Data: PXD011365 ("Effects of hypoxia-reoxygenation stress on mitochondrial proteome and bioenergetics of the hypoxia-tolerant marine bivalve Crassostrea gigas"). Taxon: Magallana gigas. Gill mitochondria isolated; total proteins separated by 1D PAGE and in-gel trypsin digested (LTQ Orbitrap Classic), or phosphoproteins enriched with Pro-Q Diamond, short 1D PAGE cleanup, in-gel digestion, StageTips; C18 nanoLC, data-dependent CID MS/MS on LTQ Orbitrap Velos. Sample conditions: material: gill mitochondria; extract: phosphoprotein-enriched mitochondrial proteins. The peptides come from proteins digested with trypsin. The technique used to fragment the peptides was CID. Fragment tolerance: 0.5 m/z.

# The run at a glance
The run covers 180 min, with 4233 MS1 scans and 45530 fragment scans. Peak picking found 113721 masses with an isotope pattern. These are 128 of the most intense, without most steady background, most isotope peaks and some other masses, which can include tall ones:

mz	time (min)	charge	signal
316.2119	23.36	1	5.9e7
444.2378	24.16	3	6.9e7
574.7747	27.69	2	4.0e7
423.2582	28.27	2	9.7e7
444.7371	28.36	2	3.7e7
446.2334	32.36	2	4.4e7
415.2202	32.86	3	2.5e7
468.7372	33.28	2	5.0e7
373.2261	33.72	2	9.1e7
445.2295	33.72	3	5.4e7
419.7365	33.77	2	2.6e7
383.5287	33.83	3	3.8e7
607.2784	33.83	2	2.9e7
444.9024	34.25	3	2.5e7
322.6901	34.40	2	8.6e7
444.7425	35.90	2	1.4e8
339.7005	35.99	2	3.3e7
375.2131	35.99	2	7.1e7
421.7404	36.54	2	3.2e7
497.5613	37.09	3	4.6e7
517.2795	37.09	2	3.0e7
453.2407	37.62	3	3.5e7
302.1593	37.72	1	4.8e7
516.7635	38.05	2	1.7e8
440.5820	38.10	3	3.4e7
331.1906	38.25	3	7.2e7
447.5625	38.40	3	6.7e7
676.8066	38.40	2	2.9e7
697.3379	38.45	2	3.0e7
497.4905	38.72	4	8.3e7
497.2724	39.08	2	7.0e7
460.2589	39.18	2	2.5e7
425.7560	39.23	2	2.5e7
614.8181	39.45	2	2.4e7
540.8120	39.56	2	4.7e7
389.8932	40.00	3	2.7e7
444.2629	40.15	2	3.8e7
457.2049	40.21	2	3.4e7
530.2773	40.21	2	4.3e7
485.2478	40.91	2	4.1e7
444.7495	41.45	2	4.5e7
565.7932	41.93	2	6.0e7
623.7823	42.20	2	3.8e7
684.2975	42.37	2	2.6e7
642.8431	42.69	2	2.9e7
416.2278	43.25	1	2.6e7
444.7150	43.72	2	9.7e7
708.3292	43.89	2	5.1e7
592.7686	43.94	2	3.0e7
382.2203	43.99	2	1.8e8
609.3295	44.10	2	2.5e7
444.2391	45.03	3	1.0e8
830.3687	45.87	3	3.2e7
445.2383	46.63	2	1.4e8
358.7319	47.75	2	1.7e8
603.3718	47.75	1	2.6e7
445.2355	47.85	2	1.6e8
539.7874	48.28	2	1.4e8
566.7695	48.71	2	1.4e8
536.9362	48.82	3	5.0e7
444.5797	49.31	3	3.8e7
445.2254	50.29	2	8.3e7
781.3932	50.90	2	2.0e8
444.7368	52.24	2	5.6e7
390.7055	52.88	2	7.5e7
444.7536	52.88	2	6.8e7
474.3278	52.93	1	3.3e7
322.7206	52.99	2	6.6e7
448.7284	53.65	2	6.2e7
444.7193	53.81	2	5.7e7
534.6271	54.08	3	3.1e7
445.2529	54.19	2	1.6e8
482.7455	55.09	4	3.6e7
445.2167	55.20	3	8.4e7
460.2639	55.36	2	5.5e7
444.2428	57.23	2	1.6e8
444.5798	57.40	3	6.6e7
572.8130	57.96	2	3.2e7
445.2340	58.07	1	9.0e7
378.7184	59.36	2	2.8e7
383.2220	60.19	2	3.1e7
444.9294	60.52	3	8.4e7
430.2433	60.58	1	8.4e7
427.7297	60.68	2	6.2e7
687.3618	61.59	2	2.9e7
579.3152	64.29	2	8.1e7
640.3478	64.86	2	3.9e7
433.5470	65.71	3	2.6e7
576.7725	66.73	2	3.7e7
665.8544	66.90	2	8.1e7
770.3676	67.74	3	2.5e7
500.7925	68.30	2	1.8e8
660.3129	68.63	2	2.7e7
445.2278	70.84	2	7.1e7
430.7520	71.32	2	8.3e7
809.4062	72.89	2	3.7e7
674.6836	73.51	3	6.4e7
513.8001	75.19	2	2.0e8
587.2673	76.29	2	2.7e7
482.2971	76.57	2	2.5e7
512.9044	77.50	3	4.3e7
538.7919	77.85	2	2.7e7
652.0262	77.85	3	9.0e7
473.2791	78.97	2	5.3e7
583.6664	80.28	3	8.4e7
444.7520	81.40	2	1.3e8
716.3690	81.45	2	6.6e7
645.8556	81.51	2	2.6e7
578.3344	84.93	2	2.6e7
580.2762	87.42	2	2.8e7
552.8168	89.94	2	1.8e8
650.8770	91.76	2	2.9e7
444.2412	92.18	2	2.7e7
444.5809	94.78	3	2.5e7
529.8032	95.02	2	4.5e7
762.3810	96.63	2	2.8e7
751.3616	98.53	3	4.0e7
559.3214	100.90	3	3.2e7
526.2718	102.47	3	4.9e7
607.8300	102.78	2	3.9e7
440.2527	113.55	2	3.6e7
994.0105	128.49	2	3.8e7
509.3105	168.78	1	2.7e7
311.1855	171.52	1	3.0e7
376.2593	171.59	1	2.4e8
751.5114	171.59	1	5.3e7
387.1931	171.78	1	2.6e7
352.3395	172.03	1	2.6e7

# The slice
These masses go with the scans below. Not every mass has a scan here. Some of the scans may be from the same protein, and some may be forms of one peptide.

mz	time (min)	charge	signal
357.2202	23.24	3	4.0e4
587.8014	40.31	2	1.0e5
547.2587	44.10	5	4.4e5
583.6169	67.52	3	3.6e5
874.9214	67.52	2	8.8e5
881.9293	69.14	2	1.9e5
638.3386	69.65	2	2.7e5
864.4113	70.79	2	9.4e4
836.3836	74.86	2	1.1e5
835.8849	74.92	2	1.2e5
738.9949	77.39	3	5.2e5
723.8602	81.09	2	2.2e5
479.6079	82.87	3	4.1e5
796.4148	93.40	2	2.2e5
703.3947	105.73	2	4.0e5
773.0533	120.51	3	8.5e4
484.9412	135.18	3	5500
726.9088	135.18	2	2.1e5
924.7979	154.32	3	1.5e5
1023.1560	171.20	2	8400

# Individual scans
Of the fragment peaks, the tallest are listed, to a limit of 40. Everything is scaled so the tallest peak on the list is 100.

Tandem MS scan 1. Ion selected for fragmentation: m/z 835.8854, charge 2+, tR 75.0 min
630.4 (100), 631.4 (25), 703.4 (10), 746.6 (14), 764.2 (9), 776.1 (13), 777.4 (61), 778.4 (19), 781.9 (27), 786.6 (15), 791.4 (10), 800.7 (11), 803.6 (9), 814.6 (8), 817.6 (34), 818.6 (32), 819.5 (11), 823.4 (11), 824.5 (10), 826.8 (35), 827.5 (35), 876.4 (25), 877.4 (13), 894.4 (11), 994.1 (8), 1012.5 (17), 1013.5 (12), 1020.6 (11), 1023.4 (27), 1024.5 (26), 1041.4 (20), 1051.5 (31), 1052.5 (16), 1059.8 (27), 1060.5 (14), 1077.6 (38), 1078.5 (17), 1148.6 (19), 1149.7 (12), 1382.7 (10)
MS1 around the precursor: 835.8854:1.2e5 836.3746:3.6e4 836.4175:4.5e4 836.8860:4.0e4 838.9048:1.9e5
Annotation: [(630.4, "y5"), (631.4, "y5 isotope"), (777.4, "y6"), (778.4, "y6 isotope"), (826.8, "p-H2O++"), (876.4, "y7 or b9-H2O"), (894.4, "b9"), (1020.6, "y9"), (1023.4, "b10-H2O"), (1041.4, "b10"), (1060.5, "y10-NH3"), (1077.6, "y10"), (1078.5, "y10 isotope"), (1148.6, "y11"), (1149.7, "y11 isotope"), (1382.7, "y13")]
Rank 1: C(+57.02)QSFAGGSVFPQETR
Est. probability: 99%

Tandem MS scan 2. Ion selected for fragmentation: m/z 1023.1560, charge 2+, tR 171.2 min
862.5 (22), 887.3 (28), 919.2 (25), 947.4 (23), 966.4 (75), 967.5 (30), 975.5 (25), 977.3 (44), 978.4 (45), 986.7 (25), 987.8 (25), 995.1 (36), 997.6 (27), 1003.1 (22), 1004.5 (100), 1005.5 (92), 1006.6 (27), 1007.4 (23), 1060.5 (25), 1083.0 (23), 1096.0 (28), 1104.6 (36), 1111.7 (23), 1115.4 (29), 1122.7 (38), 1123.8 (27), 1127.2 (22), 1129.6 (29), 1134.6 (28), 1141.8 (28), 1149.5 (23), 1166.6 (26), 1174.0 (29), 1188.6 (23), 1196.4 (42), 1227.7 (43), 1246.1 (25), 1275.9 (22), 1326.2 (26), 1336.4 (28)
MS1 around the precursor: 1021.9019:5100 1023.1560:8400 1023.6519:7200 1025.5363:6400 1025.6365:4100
Annotation: -
Rank 1: no confident match

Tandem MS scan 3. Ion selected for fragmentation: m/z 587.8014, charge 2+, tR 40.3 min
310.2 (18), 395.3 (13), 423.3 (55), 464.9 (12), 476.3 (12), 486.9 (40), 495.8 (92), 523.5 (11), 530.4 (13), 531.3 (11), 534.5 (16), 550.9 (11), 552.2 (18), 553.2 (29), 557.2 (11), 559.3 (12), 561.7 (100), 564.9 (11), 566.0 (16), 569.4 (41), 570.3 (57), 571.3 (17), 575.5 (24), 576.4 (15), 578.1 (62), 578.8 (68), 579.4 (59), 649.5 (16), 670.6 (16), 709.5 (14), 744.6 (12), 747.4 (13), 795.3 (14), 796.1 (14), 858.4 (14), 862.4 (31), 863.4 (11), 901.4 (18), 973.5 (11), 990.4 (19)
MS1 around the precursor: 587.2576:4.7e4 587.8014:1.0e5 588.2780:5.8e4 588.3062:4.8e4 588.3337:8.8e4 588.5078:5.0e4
Annotation: [(476.3, "y4"), (495.8, "y9++"), (552.2, "y10++"), (575.5, "y5"), (578.8, "p-H2O++"), (747.4, "y7"), (862.4, "y8"), (863.4, "y8 isotope"), (973.5, "y9-NH3"), (990.4, "y9")]
Rank 1: AIQDGDVETVK
Est. probability: 99%

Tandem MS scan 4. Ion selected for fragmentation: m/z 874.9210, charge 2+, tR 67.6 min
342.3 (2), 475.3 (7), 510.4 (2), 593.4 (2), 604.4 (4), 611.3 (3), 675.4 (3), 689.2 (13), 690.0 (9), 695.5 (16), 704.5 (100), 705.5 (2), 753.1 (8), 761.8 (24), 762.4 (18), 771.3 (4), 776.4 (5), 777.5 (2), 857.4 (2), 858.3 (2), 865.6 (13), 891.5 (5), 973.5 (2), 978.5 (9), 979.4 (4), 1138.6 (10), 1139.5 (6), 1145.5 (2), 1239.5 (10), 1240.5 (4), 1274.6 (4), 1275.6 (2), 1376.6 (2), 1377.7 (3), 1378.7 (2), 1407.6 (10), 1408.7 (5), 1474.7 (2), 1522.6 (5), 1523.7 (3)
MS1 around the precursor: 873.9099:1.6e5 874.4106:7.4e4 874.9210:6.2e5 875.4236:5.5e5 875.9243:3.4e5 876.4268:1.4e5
Annotation: [(342.3, "b3"), (475.3, "y4"), (510.4, "b5"), (593.4, "b6-H2O"), (604.4, "y5"), (611.3, "b6"), (675.4, "y6"), (695.5, "y13-H2O++"), (704.5, "y13++"), (753.1, "y14-H2O++"), (761.8, "y14++"), (771.3, "b7"), (776.4, "y7"), (777.5, "y7 isotope"), (865.6, "p-H2O++"), (891.5, "y8"), (973.5, "b9"), (978.5, "y9"), (979.4, "y9 isotope"), (1138.6, "y10"), (1139.5, "y10 isotope"), (1145.5, "b11"), (1239.5, "y11"), (1240.5, "y11 isotope"), (1274.6, "b12"), (1275.6, "b12 isotope"), (1407.6, "y13"), (1408.7, "y13 isotope"), (1474.7, "b14"), (1522.6, "y14"), (1523.7, "y14 isotope")]
Rank 1: ILDPATC(+57.02)SDTAESLQK
Est. probability: 99%

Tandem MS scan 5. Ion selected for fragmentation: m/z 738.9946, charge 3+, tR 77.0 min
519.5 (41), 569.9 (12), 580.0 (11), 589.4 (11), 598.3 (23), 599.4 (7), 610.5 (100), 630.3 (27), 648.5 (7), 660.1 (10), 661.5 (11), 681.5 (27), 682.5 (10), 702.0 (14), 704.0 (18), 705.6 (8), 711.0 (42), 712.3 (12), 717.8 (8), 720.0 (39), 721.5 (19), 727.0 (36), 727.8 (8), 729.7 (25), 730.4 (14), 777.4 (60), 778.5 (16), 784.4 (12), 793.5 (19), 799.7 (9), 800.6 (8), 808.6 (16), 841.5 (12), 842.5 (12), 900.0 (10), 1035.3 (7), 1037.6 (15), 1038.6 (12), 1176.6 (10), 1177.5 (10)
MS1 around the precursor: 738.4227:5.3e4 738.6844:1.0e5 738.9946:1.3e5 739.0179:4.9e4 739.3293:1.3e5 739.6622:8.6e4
Annotation: [(569.9, "b10++"), (589.4, "b11-H2O++"), (598.3, "b11++"), (630.3, "y5"), (648.5, "y12++"), (661.5, "b13-H2O++"), (711.0, "b14-H2O++"), (720.0, "b14++"), (777.4, "y6"), (778.5, "y6 isotope"), (784.4, "b15-H2O++"), (793.5, "b15++"), (900.0, "y16++")]
Rank 1: ADDDKC(+57.02)QSFAGGSVFPQETR
Est. probability: 90%

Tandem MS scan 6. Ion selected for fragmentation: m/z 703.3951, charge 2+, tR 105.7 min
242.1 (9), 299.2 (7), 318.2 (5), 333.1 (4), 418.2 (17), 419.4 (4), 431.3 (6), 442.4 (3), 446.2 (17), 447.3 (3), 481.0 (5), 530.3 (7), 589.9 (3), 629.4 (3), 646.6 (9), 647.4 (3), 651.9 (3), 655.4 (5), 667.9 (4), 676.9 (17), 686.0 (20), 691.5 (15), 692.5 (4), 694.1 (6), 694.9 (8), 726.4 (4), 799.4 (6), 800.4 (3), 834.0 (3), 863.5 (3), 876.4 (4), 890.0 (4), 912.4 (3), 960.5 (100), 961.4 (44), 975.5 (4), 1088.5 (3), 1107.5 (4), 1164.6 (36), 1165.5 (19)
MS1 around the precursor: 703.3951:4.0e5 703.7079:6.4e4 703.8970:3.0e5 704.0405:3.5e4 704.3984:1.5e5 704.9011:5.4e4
Annotation: [(242.1, "b2"), (299.2, "b3"), (318.2, "y3"), (418.2, "a4"), (431.3, "y4"), (446.2, "b4"), (447.3, "b4 isotope"), (481.0, "y9++"), (530.3, "y5"), (629.4, "y6"), (646.6, "y12++"), (863.5, "y8"), (876.4, "b8"), (960.5, "y9"), (961.4, "y9 isotope"), (975.5, "b9"), (1088.5, "b10"), (1107.5, "y10"), (1164.6, "y11"), (1165.5, "y11 isotope")]
Rank 1: LQGFPYAVVIGNK
Est. probability: 99%

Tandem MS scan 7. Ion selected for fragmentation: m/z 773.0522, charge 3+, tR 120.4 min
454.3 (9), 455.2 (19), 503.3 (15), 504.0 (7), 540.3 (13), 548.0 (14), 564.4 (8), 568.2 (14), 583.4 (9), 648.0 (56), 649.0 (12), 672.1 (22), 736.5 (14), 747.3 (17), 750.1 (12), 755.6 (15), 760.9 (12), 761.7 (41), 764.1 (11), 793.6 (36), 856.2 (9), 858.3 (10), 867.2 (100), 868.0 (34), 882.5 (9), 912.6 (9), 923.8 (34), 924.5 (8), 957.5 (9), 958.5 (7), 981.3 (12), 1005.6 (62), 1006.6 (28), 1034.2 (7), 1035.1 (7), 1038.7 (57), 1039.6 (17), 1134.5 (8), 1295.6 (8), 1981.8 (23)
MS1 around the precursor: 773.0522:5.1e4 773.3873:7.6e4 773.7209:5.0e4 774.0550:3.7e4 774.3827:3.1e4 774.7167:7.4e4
Annotation: [(454.3, "b4-H2O"), (455.2, "b4-NH3 or y8++"), (503.3, "y9++"), (548.0, "b10-H2O++"), (564.4, "y4"), (568.2, "b5-NH3 or y10++"), (583.4, "b11-H2O++"), (648.0, "b12-H2O++"), (672.1, "y12++"), (736.5, "y6"), (747.3, "b14-NH3++ or b14-H2O++"), (750.1, "y14++"), (793.6, "y15++"), (858.3, "b8-H2O or y16-H2O++"), (867.2, "y16++"), (923.8, "y17++"), (957.5, "b9-H2O"), (981.3, "y18++"), (1005.6, "y9"), (1006.6, "y9 isotope"), (1038.7, "y19++"), (1134.5, "y10"), (1295.6, "b12-NH3")]
Rank 1: QIDDIFSGVHAEPTAGDIIYR
Est. probability: 99%

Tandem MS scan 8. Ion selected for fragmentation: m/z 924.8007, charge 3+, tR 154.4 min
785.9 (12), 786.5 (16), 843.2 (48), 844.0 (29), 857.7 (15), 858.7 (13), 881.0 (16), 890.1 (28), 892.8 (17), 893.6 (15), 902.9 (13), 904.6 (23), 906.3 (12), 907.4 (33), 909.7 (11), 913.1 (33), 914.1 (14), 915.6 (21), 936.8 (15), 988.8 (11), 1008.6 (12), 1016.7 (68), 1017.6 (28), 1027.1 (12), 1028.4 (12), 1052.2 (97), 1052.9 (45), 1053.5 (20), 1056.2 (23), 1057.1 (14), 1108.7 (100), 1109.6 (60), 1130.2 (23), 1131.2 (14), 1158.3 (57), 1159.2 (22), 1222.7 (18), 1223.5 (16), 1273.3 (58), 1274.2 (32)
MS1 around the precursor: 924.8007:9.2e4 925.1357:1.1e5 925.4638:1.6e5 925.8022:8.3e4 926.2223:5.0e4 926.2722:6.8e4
Annotation: [(785.9, "y13++"), (786.5, "y6"), (843.2, "y14++ or y22-H2O+++"), (936.8, "y16++"), (1016.7, "y17++"), (1052.2, "y18++"), (1108.7, "y19++"), (1158.3, "y20++"), (1222.7, "y21++"), (1273.3, "y22++")]
Rank 1: INTEVIAC(+57.02)SVDSQFTHLAWINTPR
Est. probability: 99%

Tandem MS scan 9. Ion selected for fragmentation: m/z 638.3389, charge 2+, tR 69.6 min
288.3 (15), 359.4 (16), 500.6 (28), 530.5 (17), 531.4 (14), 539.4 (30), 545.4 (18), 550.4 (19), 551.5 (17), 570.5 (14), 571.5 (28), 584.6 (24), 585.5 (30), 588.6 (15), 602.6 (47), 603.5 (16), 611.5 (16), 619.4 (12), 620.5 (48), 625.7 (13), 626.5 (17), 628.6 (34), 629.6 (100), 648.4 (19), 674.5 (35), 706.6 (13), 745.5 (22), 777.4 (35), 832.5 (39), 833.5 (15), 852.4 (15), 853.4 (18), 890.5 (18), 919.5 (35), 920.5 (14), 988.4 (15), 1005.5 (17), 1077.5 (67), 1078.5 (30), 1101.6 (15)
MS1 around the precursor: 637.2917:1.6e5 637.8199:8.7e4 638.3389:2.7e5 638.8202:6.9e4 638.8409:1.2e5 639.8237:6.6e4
Annotation: [(288.3, "y2"), (359.4, "y3"), (530.5, "y10-H2O++"), (539.4, "y10++"), (545.4, "y4"), (629.6, "p-H2O++"), (674.5, "y5"), (745.5, "y6"), (832.5, "y7"), (833.5, "y7 isotope"), (919.5, "y8"), (920.5, "y8 isotope"), (988.4, "b10"), (1077.5, "y10"), (1078.5, "y10 isotope"), (1101.6, "b11")]
Rank 1: VVSASSAEWAIR
Est. probability: 99%

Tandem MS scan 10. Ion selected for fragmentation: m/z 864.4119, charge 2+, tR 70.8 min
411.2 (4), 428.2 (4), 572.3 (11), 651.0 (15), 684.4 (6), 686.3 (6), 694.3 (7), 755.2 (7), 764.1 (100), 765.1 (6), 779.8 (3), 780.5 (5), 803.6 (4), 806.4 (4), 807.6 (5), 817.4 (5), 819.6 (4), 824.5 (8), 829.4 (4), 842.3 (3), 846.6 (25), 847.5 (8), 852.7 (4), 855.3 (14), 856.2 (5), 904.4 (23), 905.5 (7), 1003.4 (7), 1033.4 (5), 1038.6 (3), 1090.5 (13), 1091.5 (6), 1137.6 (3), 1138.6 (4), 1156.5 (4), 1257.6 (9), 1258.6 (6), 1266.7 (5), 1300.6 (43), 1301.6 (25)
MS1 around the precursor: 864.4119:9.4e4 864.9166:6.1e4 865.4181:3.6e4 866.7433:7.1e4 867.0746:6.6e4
Annotation: [(411.2, "b4-NH3"), (428.2, "b4"), (572.3, "y5"), (651.0, "y12++"), (686.3, "y6"), (764.1, "y14++"), (806.4, "b8-H2O"), (817.4, "y7"), (824.5, "b8"), (855.3, "p-H2O++"), (904.4, "y8"), (905.5, "y8 isotope"), (1003.4, "y9"), (1090.5, "y10"), (1091.5, "y10 isotope"), (1138.6, "b11-H2O"), (1156.5, "b11"), (1300.6, "y12"), (1301.6, "y12 isotope")]
Rank 1: SNPEPISVSMNPDNVK
Est. probability: 90%

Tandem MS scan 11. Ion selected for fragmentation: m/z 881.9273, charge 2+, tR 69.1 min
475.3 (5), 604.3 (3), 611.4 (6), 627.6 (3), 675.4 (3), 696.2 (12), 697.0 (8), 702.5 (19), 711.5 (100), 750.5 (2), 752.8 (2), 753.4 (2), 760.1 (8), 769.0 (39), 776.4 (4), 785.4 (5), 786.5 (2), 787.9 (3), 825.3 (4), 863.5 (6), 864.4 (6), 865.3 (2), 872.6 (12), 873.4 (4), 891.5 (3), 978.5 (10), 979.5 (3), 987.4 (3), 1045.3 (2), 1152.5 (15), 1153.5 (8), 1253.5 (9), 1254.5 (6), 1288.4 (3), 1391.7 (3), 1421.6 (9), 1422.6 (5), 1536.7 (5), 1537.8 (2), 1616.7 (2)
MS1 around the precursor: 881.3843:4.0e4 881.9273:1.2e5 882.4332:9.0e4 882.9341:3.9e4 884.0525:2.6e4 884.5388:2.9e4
Compared with scan 4, the neutral mass is about 14.01 Da heavier. Recurring here: scan 4's b6, y4, y5, y6, y7, y8 and y9. Shifted by that mass: that scan's b7 to 785.4, b9 to 987.4, y10 to 1152.5, y11 to 1253.5, y13 to 1421.6.
Annotation: [(475.3, "y4"), (604.3, "y5"), (611.4, "b6"), (675.4, "y6"), (702.5, "y13-H2O++"), (711.5, "y13++"), (760.1, "y14-H2O++"), (769.0, "y14++"), (776.4, "y7"), (785.4, "b7"), (786.5, "b7 isotope"), (872.6, "b8"), (891.5, "y8"), (978.5, "y9"), (979.5, "y9 isotope"), (987.4, "b9"), (1152.5, "y10"), (1153.5, "y10 isotope"), (1253.5, "y11"), (1254.5, "y11 isotope"), (1421.6, "y13"), (1422.6, "y13 isotope"), (1536.7, "y14"), (1537.8, "y14 isotope"), (1616.7, "b15")]
Rank 1: ILDPATC(+71.04)SDTAESLQK
Est. probability: 90%

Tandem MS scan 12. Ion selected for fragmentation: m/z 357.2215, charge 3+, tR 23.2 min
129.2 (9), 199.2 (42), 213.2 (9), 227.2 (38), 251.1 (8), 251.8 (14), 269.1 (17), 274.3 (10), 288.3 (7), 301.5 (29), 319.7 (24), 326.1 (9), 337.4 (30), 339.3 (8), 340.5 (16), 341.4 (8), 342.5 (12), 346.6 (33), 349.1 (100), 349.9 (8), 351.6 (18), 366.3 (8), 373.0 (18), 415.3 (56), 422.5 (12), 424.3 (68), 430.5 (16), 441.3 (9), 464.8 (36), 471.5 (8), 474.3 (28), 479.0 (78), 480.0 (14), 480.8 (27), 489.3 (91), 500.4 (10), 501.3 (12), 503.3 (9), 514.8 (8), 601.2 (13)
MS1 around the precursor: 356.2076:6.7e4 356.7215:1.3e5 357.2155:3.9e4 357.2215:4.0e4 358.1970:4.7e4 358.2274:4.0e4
Annotation: -
Rank 1: no peptide assigned

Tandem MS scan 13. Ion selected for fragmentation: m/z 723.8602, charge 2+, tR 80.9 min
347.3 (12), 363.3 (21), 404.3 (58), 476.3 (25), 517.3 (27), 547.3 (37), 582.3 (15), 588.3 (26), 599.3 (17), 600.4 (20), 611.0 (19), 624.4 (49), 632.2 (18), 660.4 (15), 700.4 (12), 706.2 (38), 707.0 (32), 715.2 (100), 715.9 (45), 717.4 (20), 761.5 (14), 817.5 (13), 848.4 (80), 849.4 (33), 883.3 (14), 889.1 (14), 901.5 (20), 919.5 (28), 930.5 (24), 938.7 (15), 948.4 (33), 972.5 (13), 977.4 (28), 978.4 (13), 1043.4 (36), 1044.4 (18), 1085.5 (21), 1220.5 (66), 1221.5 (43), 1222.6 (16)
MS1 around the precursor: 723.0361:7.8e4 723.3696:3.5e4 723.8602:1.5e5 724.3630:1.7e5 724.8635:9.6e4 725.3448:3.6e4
Annotation: [(347.3, "y3"), (404.3, "y4"), (517.3, "y5"), (582.3, "b5-NH3"), (588.3, "y6"), (599.3, "b5"), (611.0, "y11++"), (700.4, "y7-NH3"), (715.2, "p-H2O++"), (717.4, "y7"), (848.4, "y8"), (849.4, "y8 isotope"), (930.5, "b8"), (977.4, "y9"), (978.4, "y9 isotope"), (1043.4, "b9"), (1044.4, "b9 isotope"), (1220.5, "y11"), (1221.5, "y11 isotope")]
Rank 1: IIDQEMEAIGAEK
Est. probability: 99%

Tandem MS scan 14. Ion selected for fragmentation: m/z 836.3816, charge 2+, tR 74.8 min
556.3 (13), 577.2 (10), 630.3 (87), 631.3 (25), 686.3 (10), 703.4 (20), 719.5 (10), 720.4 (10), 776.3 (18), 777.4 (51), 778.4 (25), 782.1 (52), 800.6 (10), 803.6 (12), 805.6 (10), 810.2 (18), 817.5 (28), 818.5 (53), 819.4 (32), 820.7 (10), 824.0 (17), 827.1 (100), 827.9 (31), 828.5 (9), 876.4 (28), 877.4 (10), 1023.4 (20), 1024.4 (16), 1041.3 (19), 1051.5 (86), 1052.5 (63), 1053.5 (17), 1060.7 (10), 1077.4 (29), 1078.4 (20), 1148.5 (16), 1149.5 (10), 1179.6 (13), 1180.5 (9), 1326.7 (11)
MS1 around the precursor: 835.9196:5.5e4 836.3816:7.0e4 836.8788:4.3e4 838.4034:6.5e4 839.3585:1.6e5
Annotation: [(577.2, "b5-NH3"), (630.3, "y5"), (631.3, "y5 isotope"), (777.4, "y6"), (778.4, "y6 isotope"), (827.1, "p-H2O++"), (827.9, "p-NH3++"), (876.4, "y7 or b9-H2O"), (1023.4, "b10-H2O"), (1024.4, "b10-H2O isotope"), (1041.3, "b10"), (1077.4, "y10"), (1078.4, "y10 isotope"), (1148.5, "y11"), (1149.5, "y11 isotope")]
Rank 1: C(+57.02)QSFAGGSVFPQETR at M+1
Est. probability: 90%

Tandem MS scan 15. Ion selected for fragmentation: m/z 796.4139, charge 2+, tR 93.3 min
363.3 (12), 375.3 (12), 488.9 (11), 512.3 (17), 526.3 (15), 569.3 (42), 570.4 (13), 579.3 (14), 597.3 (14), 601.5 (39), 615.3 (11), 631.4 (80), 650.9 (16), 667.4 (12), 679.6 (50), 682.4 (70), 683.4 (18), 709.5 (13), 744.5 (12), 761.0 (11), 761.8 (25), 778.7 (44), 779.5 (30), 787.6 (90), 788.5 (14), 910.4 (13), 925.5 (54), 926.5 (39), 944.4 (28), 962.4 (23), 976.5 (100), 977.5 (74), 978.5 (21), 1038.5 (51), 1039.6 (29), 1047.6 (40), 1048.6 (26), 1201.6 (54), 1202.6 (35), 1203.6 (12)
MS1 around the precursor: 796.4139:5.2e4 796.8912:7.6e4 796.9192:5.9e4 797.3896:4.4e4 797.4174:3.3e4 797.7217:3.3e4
Annotation: [(363.3, "a4"), (375.3, "y3"), (512.3, "y4"), (526.3, "a5"), (569.3, "y5"), (570.4, "y5 isotope"), (601.5, "y10++"), (650.9, "y11++"), (667.4, "b6"), (679.6, "y12++"), (682.4, "y6"), (683.4, "y6 isotope"), (709.5, "b13++"), (761.0, "y13++"), (787.6, "p-H2O++"), (910.4, "b8"), (925.5, "y8"), (926.5, "y8 isotope"), (1038.5, "y9"), (1039.6, "y9 isotope"), (1201.6, "y10"), (1202.6, "y10 isotope")]
Rank 1: AYGVYLQDLGHSLR
Est. probability: 99%

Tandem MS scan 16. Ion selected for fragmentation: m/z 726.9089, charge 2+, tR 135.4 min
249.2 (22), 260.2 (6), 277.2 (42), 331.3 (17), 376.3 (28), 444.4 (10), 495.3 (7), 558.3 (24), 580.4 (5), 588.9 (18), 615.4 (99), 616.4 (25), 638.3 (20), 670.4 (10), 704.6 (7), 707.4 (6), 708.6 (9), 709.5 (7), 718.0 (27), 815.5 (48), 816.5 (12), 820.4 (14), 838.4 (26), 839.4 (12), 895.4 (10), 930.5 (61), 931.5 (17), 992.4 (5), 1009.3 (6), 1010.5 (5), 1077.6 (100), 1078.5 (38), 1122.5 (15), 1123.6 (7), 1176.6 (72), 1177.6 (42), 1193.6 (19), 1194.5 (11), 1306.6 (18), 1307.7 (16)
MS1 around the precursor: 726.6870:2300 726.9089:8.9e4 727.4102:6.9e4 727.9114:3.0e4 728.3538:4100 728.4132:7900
Annotation: [(249.2, "a2"), (260.2, "y2"), (277.2, "b2"), (331.3, "y3"), (376.3, "b3"), (444.4, "y4"), (495.3, "a4"), (558.3, "y5"), (588.9, "y11++"), (615.4, "y6"), (616.4, "y6 isotope"), (638.3, "b5"), (670.4, "y12++"), (707.4, "b6-H2O"), (718.0, "p-H2O++"), (815.5, "y8"), (816.5, "y8 isotope"), (820.4, "b7-H2O"), (838.4, "b7"), (839.4, "b7 isotope"), (895.4, "b8"), (930.5, "y9"), (931.5, "y9 isotope"), (992.4, "b9-NH3"), (1009.3, "b9"), (1077.6, "y10"), (1078.5, "y10 isotope"), (1122.5, "b10"), (1123.6, "b10 isotope"), (1176.6, "y11"), (1177.6, "y11 isotope"), (1193.6, "b11"), (1194.5, "b11 isotope"), (1306.6, "b12"), (1307.7, "b12 isotope")]
Rank 1: IYVFDSLGNLALK
Est. probability: 99%

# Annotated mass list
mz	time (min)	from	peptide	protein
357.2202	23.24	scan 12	unassigned	-
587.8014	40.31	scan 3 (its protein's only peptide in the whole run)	AIQDGDVETVK	Uncharacterized protein (K1QSL4) (rests on one peptide)
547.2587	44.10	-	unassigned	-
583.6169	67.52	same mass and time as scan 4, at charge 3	ILDPATC(+57.02)SDTAESLQK	peptidylprolyl isomerase (A0A8W8I0U9)
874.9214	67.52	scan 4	ILDPATC(+57.02)SDTAESLQK	peptidylprolyl isomerase (A0A8W8I0U9)
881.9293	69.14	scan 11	ILDPATC(+71.04)SDTAESLQK	peptidylprolyl isomerase (A0A8W8I0U9)
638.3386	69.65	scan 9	VVSASSAEWAIR	Large ribosomal subunit protein uL18m (A0A8W8K3M2)
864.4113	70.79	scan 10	SNPEPISVSMNPDNVK	peptidylprolyl isomerase (A0A8W8I0U9)
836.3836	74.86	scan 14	C(+57.02)QSFAGGSVFPQETR at M+1	Thioredoxin peroxidase (K1QLH0)
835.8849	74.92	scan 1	C(+57.02)QSFAGGSVFPQETR	Thioredoxin peroxidase (K1QLH0)
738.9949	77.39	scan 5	ADDDKC(+57.02)QSFAGGSVFPQETR	Thioredoxin peroxidase (K1QLH0)
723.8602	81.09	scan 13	IIDQEMEAIGAEK	Probable proline--tRNA ligase, mitochondrial (A0A8W8IJU0)
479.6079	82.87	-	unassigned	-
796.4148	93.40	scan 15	AYGVYLQDLGHSLR	Thioredoxin peroxidase (K1QLH0)
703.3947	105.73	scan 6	LQGFPYAVVIGNK	Probable proline--tRNA ligase, mitochondrial (A0A8W8IJU0)
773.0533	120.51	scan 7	QIDDIFSGVHAEPTAGDIIYR	Uncharacterized protein (A0A8W8HQ45)
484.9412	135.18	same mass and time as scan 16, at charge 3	IYVFDSLGNLALK	Tetratricopeptide repeat protein 19, mitochondrial (A0A8W8KNB9)
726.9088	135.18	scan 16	IYVFDSLGNLALK	Tetratricopeptide repeat protein 19, mitochondrial (A0A8W8KNB9)
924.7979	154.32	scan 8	INTEVIAC(+57.02)SVDSQFTHLAWINTPR	Thioredoxin peroxidase (K1QLH0)
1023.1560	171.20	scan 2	unassigned	-

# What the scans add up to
- Scans 1, 5, 8, 14 and 15: 4 peptides of Thioredoxin peroxidase (CGI_10024227, K1QLH0, Magallana gigas). These scans cover residues 24-43, 117-140 and 163-176 of its 248 residues.
- Scans 4, 10 and 11: 2 peptides of peptidylprolyl isomerase (A0A8W8I0U9, Magallana gigas). These scans cover residues 140-155 and 342-357 of its 504 residues.
- Scans 6 and 13: 2 peptides of Probable proline--tRNA ligase, mitochondrial (A0A8W8IJU0, Magallana gigas). These scans cover residues 102-114 and 424-436 of its 476 residues.